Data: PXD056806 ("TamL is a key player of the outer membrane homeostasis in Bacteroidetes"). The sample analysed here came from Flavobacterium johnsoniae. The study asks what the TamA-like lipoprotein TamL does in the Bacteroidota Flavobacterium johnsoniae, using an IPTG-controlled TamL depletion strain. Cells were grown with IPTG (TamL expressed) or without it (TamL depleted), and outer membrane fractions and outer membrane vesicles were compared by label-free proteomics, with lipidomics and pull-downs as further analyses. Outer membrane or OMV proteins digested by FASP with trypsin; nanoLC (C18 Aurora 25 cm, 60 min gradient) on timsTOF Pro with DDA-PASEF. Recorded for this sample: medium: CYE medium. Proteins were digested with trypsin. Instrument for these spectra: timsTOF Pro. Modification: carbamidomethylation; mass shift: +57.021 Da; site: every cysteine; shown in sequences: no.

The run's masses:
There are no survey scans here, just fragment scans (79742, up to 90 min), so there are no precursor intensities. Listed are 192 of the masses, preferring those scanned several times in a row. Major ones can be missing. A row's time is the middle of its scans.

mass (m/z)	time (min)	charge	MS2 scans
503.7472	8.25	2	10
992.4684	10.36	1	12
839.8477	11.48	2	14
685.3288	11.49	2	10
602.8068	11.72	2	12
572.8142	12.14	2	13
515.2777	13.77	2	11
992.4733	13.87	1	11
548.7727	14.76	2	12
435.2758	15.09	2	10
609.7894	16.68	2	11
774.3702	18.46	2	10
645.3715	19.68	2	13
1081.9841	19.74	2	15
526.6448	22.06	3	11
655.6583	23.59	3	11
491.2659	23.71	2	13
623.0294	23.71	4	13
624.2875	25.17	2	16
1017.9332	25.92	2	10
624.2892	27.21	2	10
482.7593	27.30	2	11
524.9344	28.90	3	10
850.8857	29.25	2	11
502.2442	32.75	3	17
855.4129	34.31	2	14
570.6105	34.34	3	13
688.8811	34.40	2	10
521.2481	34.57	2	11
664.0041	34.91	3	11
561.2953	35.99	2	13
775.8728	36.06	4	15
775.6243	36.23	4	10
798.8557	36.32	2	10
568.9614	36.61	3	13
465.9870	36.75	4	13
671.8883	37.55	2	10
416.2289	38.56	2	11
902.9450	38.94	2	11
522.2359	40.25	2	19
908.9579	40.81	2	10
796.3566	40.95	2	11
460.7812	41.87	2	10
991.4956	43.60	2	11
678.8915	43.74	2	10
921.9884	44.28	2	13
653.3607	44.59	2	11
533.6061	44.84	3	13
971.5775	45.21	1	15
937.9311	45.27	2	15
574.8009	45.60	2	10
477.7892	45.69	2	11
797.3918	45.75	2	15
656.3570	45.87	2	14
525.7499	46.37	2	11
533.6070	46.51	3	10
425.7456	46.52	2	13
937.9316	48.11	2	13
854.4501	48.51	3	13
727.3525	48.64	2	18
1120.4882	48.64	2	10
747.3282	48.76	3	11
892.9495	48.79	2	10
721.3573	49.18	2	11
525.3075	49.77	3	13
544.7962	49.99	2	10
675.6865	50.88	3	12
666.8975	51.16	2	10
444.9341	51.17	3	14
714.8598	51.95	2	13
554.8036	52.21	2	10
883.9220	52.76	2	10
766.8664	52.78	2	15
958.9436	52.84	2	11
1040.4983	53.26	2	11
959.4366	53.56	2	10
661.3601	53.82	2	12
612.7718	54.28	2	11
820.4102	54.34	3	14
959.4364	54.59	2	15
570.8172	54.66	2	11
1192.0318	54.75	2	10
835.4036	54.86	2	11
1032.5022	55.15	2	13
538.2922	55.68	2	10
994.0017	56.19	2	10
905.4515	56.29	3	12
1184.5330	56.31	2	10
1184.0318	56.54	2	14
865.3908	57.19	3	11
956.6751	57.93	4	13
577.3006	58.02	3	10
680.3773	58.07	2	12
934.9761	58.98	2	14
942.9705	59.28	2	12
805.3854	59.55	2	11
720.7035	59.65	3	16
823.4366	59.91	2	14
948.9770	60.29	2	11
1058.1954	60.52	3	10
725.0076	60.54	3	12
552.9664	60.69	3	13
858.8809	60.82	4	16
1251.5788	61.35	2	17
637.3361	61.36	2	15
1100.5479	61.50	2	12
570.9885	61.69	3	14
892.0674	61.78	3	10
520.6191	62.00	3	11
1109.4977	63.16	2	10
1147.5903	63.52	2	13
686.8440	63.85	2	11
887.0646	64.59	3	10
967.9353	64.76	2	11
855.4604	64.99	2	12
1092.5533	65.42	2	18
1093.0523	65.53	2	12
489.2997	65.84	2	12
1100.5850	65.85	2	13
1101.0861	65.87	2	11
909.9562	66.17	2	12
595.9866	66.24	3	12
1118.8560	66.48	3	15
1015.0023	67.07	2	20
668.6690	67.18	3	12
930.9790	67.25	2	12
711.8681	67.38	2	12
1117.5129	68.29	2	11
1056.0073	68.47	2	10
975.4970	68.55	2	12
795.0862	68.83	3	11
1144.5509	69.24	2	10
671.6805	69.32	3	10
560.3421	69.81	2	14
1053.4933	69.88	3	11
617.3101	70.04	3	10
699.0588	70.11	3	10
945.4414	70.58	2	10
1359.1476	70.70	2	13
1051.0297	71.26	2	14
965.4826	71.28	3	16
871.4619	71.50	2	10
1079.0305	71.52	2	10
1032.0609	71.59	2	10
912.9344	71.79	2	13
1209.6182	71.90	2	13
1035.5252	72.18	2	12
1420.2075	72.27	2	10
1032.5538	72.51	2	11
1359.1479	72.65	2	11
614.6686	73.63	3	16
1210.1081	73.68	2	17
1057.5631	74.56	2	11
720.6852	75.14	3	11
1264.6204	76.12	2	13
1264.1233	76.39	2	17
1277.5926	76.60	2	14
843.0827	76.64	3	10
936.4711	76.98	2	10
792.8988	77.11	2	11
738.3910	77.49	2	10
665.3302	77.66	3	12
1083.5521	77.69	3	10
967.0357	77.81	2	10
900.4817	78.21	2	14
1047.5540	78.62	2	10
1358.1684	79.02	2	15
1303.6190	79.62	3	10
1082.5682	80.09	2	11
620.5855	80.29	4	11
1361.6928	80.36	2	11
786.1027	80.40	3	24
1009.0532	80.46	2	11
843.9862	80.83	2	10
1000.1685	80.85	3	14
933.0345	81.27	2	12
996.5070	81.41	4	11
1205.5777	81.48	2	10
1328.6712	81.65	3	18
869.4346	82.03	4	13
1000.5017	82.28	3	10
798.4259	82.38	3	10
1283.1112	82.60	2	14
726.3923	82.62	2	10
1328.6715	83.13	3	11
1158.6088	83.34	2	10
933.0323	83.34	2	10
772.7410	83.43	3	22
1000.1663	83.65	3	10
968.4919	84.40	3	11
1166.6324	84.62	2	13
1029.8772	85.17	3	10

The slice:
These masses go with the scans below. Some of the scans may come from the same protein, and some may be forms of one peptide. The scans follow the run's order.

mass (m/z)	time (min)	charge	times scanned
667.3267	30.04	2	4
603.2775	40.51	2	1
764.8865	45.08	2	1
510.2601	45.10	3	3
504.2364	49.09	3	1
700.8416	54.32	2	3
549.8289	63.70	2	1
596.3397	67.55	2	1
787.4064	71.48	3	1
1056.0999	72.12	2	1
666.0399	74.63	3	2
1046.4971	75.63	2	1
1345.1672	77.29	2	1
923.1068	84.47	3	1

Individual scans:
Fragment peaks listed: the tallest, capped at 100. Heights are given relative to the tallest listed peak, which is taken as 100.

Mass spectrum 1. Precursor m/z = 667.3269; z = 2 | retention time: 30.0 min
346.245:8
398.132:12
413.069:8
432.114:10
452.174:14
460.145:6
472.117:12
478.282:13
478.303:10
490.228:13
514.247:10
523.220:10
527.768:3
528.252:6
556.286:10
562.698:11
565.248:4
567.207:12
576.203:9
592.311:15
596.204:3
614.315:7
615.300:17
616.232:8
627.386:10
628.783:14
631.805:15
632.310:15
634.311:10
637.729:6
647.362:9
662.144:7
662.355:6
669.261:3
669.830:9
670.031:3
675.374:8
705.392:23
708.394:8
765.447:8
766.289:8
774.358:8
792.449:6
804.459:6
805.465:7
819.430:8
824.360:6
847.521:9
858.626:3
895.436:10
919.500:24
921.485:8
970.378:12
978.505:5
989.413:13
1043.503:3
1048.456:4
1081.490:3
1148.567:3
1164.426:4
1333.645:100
Candidates:
1) ANNDDVLDMAKK (99%)
From: beta-glucosidase (Fjoh_3861, A5FD44)
Ions assigned: 1333.65 prec+; 919.50 y(8)+; 705.39 y(6)+; 632.31 y(11)++ isotope; 592.31 y(5)+; 631.81 y(11)++; 398.13 b(4)-NH3+; 970.38 b(9)-H2O+; 346.25 y(3)+; 804.46 y(7)+; 1148.57 y(10)+

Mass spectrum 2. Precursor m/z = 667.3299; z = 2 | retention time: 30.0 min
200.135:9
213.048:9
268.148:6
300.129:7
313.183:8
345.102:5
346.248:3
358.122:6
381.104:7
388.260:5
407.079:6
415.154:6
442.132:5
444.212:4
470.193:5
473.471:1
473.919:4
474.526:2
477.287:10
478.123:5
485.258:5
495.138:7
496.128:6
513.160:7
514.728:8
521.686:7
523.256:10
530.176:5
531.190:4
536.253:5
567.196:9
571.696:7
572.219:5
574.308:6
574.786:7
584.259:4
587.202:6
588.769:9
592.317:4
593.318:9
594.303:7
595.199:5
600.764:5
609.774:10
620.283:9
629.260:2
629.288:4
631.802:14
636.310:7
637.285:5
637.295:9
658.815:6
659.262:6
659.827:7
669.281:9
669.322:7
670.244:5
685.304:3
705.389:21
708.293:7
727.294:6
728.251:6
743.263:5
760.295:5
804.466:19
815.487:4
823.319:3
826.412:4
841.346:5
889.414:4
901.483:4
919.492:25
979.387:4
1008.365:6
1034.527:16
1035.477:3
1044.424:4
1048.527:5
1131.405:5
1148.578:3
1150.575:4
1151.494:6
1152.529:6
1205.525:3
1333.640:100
Same precursor as scan 1 and at about the same time. Shared peaks include that scan's y(3)+, y(5)+, y(6)+, y(7)+, y(8)+, y(10)+ and y(11)++.
Candidates:
1) ANNDDVLDMAKK (90%)
From: beta-glucosidase (Fjoh_3861, A5FD44)
Ions assigned: 1333.64 prec+; 919.49 y(8)+; 705.39 y(6)+; 804.47 y(7)+; 1034.53 y(9)+; 631.80 y(11)++; 477.29 y(4)+; 300.13 b(3)+; 513.16 b(5)-NH3+; 574.79 y(10)++; 658.82 prec-NH3++; 415.15 b(4)+; 574.31 y(5)-H2O+; 530.18 b(5)+; 345.10 internal NDD; 592.32 y(5)+; 901.48 y(8)-H2O+; 346.25 y(3)+; 1148.58 y(10)+; 629.26 b(6)+

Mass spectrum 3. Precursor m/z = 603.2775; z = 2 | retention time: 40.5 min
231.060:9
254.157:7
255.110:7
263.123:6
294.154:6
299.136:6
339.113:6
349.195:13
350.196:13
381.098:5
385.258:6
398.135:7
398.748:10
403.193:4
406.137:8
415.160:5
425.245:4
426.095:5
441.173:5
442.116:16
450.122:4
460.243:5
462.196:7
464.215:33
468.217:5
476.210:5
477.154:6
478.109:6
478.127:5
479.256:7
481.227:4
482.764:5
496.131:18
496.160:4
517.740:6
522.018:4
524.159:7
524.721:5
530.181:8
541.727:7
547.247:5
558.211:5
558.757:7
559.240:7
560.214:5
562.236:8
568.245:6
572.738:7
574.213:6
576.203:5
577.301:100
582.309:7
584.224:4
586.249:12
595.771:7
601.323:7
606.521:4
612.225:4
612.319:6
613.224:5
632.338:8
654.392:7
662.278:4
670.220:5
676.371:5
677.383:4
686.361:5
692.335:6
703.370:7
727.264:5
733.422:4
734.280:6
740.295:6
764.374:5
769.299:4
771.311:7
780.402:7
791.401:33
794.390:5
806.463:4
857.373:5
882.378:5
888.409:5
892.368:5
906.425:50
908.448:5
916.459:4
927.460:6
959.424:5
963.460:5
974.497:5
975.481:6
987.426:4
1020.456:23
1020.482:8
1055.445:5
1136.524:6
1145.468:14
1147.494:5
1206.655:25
Compared with scan 1, this peptide measures about 128.10 Da lighter. Moved by the same mass: that scan's y(5)+ to 464.22 (y(4)+ here), y(6)+ to 577.30 (y(5)+ here), y(7)+ to 676.37 (y(6)+ here), y(8)+ to 791.40 (y(7)+ here), y(10)+ to 1020.46 (y(9)+ here).
Candidates:
1) ANNDDVLDMAK (99%)
From: beta-glucosidase (Fjoh_3861, A5FD44)
Ions assigned: 577.30 y(5)+; 906.43 y(8)+; 791.40 y(7)+; 464.22 y(4)+; 1020.46 y(9)+; 349.20 y(3)+; 530.18 b(5)+; 559.24 y(10)-NH3++; 398.14 b(4)-NH3+; 558.76 y(10)-H2O++; 676.37 y(6)+; 857.37 b(8)+; 888.41 y(8)-H2O+; 415.16 b(4)+; 612.23 b(6)-NH3+

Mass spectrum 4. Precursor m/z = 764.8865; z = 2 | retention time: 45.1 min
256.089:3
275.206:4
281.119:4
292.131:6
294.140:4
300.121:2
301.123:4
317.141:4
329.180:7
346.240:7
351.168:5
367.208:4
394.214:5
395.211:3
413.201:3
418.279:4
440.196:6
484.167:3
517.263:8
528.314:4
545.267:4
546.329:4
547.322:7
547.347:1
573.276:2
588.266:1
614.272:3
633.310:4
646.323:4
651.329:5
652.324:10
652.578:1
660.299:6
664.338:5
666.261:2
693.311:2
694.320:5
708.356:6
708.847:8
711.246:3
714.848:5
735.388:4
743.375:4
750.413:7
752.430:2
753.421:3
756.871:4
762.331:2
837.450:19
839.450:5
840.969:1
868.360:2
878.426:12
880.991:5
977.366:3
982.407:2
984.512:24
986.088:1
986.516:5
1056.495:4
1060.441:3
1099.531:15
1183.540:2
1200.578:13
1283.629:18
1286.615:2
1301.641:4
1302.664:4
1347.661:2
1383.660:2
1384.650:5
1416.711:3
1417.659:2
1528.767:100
Candidates:
1) INTTDFSGFEAAKK (99%)
From: beta-glucosidase (Fjoh_3861, A5FD44)
Ions assigned: 1528.77 prec+; 984.51 y(9)+; 837.45 y(8)+; 1283.63 y(12)-H2O+; 1099.53 y(10)+; 1200.58 y(11)+; 517.26 a(5)+; 346.24 y(3)+; 750.41 y(7)+; 329.18 b(3)+; 292.13 internal FSG; 708.36 y(13)++; 651.33 y(12)++; 1301.64 y(12)+; 275.21 y(2)+; 546.33 y(5)+; 528.31 y(5)-H2O+; 545.27 b(5)+; 413.20 b(4)-NH3+; 1183.54 b(11)+; 762.33 b(7)-NH3+

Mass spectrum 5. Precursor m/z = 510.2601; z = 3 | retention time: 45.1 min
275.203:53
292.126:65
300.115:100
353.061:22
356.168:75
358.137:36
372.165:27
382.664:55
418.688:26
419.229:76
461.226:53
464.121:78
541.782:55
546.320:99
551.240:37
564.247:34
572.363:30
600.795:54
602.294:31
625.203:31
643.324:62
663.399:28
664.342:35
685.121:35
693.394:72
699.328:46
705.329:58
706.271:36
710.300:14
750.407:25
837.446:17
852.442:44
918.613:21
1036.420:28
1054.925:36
Same neutral mass as scan 4, in a different charge state and at about the same time. The peaks in common include that scan's y(2)+, y(5)+, y(7)+ and y(8)+.
Candidates:
1) INTTDFSGFEAAKK (90%)
From: beta-glucosidase (Fjoh_3861, A5FD44)
Ions assigned: 546.32 y(5)+; 419.23 y(8)++; 693.39 y(6)+; 292.13 internal FSG; 600.80 y(11)++; 275.20 y(2)+; 699.33 y(13)-H2O++; 750.41 y(7)+; 837.45 y(8)+

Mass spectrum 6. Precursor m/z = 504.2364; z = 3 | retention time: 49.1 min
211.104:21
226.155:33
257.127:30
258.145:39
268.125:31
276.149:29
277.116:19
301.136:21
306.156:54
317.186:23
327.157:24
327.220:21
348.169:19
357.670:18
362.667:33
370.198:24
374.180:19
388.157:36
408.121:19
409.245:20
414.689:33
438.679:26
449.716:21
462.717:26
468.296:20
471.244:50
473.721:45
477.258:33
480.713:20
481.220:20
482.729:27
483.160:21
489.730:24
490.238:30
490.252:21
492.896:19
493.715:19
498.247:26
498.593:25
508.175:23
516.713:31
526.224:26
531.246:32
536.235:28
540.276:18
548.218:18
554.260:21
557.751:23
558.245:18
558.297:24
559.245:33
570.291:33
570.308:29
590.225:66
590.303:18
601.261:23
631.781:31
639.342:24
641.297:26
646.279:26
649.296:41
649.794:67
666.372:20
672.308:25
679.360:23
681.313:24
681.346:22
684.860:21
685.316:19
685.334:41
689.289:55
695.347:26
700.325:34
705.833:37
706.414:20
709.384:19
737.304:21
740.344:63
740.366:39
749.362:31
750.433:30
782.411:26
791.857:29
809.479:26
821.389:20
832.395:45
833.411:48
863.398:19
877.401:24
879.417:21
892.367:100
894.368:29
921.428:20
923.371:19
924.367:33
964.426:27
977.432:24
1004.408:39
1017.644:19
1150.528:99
Candidates:
1) NVFWSHYSDVEK (90%)
From: beta-glucosidase (Fjoh_3861, A5FD44)
Ions assigned: 1150.53 y(9)+; 740.34 y(6)+; 473.72 y(8)-H2O++; 649.30 y(10)++; 258.15 y(2)-H2O+; 1004.41 b(8)-NH3+; 964.43 y(8)+; 482.73 y(8)++; 877.40 y(7)+; 490.25 y(4)+

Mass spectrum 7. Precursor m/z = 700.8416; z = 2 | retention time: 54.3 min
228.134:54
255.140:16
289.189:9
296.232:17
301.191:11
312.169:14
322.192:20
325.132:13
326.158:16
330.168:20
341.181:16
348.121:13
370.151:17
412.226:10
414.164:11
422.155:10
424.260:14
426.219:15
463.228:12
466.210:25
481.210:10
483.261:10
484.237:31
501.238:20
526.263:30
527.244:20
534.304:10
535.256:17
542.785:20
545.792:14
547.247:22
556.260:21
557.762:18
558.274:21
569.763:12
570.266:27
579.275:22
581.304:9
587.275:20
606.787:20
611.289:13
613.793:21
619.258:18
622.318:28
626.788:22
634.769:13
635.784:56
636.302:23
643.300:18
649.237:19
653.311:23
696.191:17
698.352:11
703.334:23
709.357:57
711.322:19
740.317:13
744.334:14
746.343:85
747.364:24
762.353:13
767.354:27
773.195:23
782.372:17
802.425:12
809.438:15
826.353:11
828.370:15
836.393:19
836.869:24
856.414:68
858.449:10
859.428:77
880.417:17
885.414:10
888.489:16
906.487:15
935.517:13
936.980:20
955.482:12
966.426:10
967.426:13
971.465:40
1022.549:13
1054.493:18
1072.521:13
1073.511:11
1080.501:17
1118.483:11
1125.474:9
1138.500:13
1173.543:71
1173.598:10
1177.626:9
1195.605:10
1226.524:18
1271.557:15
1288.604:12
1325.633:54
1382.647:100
Against scan 4, the neutral mass is about 128.09 Da lighter. Shifted by that mass, divided by the ion's charge: scan 4's y(7)+ to 622.32 (y(6)+ here), y(8)+ to 709.36 (y(7)+ here), y(9)+ to 856.41 (y(8)+ here), y(12)+ to 1173.54 (y(11)+ here), y(12)++ to 587.28 (y(11)++ here).
Candidates:
1) INTTDFSGFEAAK (99%)
From: beta-glucosidase (Fjoh_3861, A5FD44)
Ions assigned: 1173.54 y(11)+; 856.41 y(8)+; 709.36 y(7)+; 635.78 y(12)-NH3++; 228.13 b(2)+; 971.47 y(9)+; 622.32 y(6)+; 527.24 b(5)-H2O+; 587.28 y(11)++; 836.39 b(8)+; 1054.49 y(10)-H2O+; 301.19 a(3)+; 412.23 b(4)-H2O+; 966.43 b(9)-NH3+; 289.19 y(3)+

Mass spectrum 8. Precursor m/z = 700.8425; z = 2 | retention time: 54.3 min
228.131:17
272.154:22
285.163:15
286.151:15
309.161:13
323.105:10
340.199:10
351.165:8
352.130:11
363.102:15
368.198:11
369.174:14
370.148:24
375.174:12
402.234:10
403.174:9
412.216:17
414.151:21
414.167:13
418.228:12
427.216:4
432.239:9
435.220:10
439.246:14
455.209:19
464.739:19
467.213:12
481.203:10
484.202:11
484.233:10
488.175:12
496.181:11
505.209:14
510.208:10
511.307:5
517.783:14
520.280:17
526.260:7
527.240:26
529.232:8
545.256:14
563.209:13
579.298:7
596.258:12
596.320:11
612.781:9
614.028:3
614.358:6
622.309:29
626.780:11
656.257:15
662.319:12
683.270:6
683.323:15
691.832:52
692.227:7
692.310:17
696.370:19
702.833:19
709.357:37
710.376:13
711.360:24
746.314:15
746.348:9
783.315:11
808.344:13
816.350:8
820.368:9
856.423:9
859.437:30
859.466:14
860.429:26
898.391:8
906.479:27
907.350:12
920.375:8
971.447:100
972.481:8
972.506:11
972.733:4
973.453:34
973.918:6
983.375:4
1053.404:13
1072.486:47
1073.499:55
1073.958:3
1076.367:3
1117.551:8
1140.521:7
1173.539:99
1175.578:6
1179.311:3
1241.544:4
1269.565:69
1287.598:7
Same precursor as scan 7 and at about the same time. Recurring here: scan 7's b(2)+, y(6)+, y(7)+, y(8)+, y(9)+ and y(11)+.
Candidates:
1) INTTDFSGFEAAK (99%)
From: beta-glucosidase (Fjoh_3861, A5FD44)
Ions assigned: 971.45 y(9)+; 1173.54 y(11)+; 1269.57 y(12)-H2O+; 1073.50 y(10)+ isotope; 691.83 prec-H2O++; 1072.49 y(10)+; 709.36 y(7)+; 622.31 y(6)+; 527.24 b(5)-H2O+; 228.13 b(2)+; 412.22 b(4)-H2O+; 545.26 b(5)+; 418.23 y(4)+; 856.42 y(8)+; 1287.60 y(12)+

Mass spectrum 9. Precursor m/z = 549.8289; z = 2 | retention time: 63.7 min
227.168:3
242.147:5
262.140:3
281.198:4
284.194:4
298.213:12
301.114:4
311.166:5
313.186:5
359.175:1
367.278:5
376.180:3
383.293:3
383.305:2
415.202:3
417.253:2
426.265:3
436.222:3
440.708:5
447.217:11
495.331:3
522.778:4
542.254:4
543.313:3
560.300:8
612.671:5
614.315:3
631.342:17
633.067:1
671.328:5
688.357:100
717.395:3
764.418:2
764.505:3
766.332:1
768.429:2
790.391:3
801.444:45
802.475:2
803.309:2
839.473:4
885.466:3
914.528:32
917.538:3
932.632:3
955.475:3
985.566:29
Candidates:
1) IALIGALANDK (99%)
From: beta-glucosidase (Fjoh_3861, A5FD44)
Ions assigned: 688.36 y(7)+; 801.44 y(8)+; 914.53 y(9)+; 985.57 y(10)+; 631.34 y(6)+; 298.21 b(3)+; 447.22 y(4)+; 560.30 y(5)+; 242.15 internal IGA; 313.19 internal GALA; 671.33 y(7)-NH3+; 301.11 internal AND; 284.19 internal LIG; 614.32 y(6)-NH3+; 262.14 y(2)+; 376.18 y(3)+

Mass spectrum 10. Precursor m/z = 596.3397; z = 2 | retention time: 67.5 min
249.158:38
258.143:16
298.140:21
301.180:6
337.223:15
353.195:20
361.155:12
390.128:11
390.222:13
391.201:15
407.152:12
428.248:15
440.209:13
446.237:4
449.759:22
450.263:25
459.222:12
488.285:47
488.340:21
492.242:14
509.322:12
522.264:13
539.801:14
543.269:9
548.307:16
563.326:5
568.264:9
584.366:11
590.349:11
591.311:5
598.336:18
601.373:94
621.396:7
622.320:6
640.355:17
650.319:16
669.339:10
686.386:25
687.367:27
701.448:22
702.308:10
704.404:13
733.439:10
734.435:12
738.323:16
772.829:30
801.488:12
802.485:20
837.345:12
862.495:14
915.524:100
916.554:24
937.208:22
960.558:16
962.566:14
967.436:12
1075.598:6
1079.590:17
Candidates:
1) LYNTVLPPFK (99%)
From: beta-glucosidase (Fjoh_3861, A5FD44)
Ions assigned: 915.52 y(8)+; 601.37 y(5)+; 488.29 y(4)+; 249.16 a(2)+; 687.37 b(6)-NH3+; 686.39 b(6)-H2O+; 450.26 y(8)-NH3++ isotope; 449.76 y(8)-NH3++; 391.20 b(3)+; 428.25 internal NTVL; 492.24 b(4)+; 539.80 y(9)++; 704.40 b(6)+; 801.49 y(7)+; 591.31 b(5)+

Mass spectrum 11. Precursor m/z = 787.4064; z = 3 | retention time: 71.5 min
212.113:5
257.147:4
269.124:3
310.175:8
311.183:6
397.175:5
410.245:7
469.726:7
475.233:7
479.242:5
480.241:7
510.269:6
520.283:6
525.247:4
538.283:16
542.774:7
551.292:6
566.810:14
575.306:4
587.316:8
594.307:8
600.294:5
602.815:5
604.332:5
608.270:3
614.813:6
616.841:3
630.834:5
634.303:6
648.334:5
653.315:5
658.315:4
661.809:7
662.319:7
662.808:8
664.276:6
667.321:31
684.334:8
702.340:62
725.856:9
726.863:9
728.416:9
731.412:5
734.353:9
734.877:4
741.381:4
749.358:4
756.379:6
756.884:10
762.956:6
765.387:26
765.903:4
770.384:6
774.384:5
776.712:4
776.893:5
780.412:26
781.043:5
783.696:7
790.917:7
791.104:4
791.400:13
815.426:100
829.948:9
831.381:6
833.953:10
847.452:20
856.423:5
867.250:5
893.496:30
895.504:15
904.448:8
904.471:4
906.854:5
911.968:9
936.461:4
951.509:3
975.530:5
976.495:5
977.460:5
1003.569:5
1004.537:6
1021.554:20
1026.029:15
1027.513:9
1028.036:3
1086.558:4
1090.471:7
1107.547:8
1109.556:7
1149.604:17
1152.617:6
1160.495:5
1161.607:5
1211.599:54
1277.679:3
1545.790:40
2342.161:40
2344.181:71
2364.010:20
Candidates:
1) SRTELDLPGNQQQLLEEVYK (99%)
From: beta-glucosidase (Fjoh_3861, A5FD44)
Ions assigned: 815.43 b(7)+; 702.34 b(6)+; 1211.60 b(11)+; 1545.79 y(13)+; 667.32 y(5)+; 893.50 y(7)+; 780.41 y(6)+; 847.45 b(15)++; 1021.55 y(8)+; 1149.60 y(9)+; 538.28 y(4)+; 1026.03 b(18)++; 911.97 b(16)++; 829.95 y(14)++; 725.86 b(13)-NH3++; 734.35 b(13)++; 587.32 b(5)+; 310.18 y(2)+; 684.33 b(6)-H2O+; 1107.55 b(19)++; 790.92 b(14)++; 661.81 b(12)-NH3++; 1004.54 y(8)-NH3+; 520.28 y(4)-H2O+; 630.83 y(10)-NH3++; 976.50 b(17)++; 575.31 y(9)++; 269.12 internal PGN; 1277.68 y(10)+

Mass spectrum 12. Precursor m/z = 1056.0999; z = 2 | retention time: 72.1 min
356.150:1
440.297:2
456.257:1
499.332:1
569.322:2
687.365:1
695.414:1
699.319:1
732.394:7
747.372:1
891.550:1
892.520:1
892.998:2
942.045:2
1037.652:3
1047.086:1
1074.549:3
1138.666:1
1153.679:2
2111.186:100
Candidates:
1) EVVQLYINDPAASIVRPVK (90%)
From: beta-glucosidase (Fjoh_3861, A5FD44)
Ions assigned: 2111.19 prec+; 732.39 b(6)+; 1074.55 b(9)+; 1037.65 y(10)+; 569.32 b(5)+; 942.05 y(17)++; 1047.09 prec-H2O++; 892.52 y(16)++; 499.33 y(4)+

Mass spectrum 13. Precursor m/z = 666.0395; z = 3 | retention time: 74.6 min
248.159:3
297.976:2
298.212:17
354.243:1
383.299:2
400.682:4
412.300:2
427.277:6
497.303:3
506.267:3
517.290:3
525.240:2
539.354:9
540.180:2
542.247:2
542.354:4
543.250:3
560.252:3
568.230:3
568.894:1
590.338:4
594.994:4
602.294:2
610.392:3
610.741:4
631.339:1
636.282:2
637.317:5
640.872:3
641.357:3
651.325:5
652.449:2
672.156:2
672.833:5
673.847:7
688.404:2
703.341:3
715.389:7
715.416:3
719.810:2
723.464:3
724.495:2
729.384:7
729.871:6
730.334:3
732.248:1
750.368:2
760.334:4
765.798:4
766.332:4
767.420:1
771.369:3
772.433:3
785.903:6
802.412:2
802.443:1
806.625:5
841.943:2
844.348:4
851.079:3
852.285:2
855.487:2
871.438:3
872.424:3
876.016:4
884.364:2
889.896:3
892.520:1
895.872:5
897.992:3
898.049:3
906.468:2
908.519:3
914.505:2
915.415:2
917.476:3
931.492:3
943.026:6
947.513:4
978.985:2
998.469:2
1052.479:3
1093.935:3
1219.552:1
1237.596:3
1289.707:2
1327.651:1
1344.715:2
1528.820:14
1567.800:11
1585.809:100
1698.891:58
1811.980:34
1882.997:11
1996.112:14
Compared with scan 9, this peptide measures about 897.45 Da heavier. Shared peaks include that scan's b(3)+. Moved by the same mass: scan 9's y(7)+ to 1585.81 (y(15)+ here), y(8)+ to 1698.89 (y(16)+ here), y(9)+ to 1811.98 (y(17)+ here), y(10)+ to 1883.00 (y(18)+ here).
Candidates:
1) IALIGALANDKNSPLGSWR (99%)
From: beta-glucosidase (Fjoh_3861, A5FD44)
Ions assigned: 1585.81 y(15)+; 1698.89 y(16)+; 1811.98 y(17)+; 298.21 b(3)+; 1567.80 y(15)-H2O+; 1883.00 y(18)+; 539.35 b(6)+; 729.38 y(13)++; 715.39 y(6)+; 637.32 y(11)++; 672.83 y(12)++; 641.36 b(13)++; 897.99 y(17)-NH3++; 723.46 b(8)+; 652.45 b(7)+; 802.41 y(7)+; 1327.65 y(12)-NH3+

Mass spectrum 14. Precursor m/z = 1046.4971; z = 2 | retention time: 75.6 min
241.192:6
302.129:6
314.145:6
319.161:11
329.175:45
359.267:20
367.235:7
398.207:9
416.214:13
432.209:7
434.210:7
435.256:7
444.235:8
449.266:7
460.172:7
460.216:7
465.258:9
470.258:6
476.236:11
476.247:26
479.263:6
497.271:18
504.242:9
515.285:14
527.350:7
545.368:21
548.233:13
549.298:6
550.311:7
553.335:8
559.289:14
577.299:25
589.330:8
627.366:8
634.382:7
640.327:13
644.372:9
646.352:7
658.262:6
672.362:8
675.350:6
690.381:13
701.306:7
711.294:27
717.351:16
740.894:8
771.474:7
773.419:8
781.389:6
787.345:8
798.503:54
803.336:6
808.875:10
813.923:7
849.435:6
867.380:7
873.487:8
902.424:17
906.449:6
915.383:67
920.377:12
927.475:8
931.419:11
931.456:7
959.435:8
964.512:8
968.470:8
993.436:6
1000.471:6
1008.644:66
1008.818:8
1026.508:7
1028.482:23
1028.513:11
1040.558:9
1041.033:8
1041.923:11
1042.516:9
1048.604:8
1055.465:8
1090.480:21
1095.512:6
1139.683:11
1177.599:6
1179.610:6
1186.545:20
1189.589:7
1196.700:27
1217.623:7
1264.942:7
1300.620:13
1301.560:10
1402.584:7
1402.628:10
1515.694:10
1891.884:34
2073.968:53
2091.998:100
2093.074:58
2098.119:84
Candidates:
1) TVQFTLTDSALGFYDNDGK (99%)
From: beta-glucosidase (Fjoh_3861, A5FD44)
Ions assigned: 2092.00 prec+; 915.38 y(8)+; 1891.88 y(17)+; 711.29 y(6)+; 476.25 b(4)+; 577.30 b(5)+; 1028.48 y(9)+; 1186.55 y(11)+; 559.29 b(5)-H2O+; 548.23 y(5)+; 690.38 b(6)+; 319.16 y(3)+; 1515.69 y(14)+; 1301.56 y(12)+; 1402.63 y(13)+; 808.88 y(15)++; 773.42 b(7)-H2O+; 672.36 b(6)-H2O+; 1217.62 b(12)-NH3+; 906.45 b(8)+; 302.13 y(3)-NH3+; 1177.60 b(11)+

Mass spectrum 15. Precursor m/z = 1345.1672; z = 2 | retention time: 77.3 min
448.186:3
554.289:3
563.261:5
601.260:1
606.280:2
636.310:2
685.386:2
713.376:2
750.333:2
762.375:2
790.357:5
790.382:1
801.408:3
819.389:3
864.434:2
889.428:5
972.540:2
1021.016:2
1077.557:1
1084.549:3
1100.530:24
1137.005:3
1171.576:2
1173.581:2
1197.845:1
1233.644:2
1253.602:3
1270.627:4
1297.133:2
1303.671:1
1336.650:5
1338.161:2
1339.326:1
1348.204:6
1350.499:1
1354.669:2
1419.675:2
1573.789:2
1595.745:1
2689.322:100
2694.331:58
Candidates:
1) VAALEASASGLNWTFAPNVDISNDAR (90%)
From: beta-glucosidase (Fjoh_3861, A5FD44)
Ions assigned: 1100.53 y(10)+; 889.43 y(8)+; 1336.65 prec-NH3++; 790.36 y(7)+; 1270.63 b(13)+; 1084.55 b(12)+; 1253.60 b(13)-NH3+; 1171.58 y(11)+; 1419.68 y(13)+; 713.38 b(8)+; 1354.67 b(14)-NH3+

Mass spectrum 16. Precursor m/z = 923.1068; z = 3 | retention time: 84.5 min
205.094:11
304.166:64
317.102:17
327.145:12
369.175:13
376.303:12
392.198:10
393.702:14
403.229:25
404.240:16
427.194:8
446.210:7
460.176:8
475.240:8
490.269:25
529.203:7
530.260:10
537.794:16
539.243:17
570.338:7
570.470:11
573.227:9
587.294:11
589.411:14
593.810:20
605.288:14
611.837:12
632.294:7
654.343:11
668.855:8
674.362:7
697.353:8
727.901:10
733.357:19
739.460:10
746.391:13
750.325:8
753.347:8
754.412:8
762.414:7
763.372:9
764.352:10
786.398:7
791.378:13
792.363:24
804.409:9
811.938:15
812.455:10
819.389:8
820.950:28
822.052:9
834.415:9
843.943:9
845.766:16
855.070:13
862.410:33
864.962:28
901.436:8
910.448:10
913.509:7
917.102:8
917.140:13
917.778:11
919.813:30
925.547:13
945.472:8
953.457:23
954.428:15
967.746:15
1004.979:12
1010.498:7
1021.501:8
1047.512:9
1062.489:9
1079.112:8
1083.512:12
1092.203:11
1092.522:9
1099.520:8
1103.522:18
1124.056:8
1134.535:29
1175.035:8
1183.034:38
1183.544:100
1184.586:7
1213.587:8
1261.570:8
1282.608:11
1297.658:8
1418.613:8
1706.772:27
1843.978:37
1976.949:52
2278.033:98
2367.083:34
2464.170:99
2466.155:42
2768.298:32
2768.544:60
Candidates:
1) GFVVSDWASIAEMITHGYAADAADAAK (90%)
From: beta-glucosidase (Fjoh_3861, A5FD44)
Ions assigned: 1183.54 y(23)++ isotope; 2464.17 y(24)+; 2278.03 y(22)+; 304.17 b(3)+; 1976.95 y(20)+; 1183.03 y(23)++; 862.41 b(8)+; 490.27 b(5)+; 403.23 b(4)+; 953.46 y(19)++; 605.29 b(6)+; 791.38 b(7)+; 205.09 b(2)+; 834.42 a(8)+; 822.05 y(24)+++; 753.35 y(15)++; 917.10 prec-H2O+++; 901.44 b(17)++; 1261.57 y(13)+

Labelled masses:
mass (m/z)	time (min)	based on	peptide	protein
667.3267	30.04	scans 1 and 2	ANNDDVLDMAKK	beta-glucosidase (A5FD44)
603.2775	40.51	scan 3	ANNDDVLDMAK	beta-glucosidase (A5FD44)
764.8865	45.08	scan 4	INTTDFSGFEAAKK	beta-glucosidase (A5FD44)
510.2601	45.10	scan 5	INTTDFSGFEAAKK	beta-glucosidase (A5FD44)
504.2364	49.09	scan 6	NVFWSHYSDVEK	beta-glucosidase (A5FD44)
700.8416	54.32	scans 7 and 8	INTTDFSGFEAAK	beta-glucosidase (A5FD44)
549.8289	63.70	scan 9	IALIGALANDK	beta-glucosidase (A5FD44)
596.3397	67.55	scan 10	LYNTVLPPFK	beta-glucosidase (A5FD44)
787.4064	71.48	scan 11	SRTELDLPGNQQQLLEEVYK	beta-glucosidase (A5FD44)
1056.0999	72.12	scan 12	EVVQLYINDPAASIVRPVK	beta-glucosidase (A5FD44)
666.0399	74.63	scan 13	IALIGALANDKNSPLGSWR	beta-glucosidase (A5FD44)
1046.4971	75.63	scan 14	TVQFTLTDSALGFYDNDGK	beta-glucosidase (A5FD44)
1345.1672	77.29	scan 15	VAALEASASGLNWTFAPNVDISNDAR	beta-glucosidase (A5FD44)
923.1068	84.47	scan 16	GFVVSDWASIAEMITHGYAADAADAAK	beta-glucosidase (A5FD44)

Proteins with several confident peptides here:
- Scans 1, 2, 3, 4, 5, 6, 7, 8, 9, 10, 11, 12, 13, 14, 15 and 16: 13 peptides of beta-glucosidase (Fjoh_3861, A5FD44). These scans cover residues 148-173, 238-247, 288-314, 385-396, 417-435, 479-492, 516-535, 619-630, 679-697 and 714-732 of its 759 residues.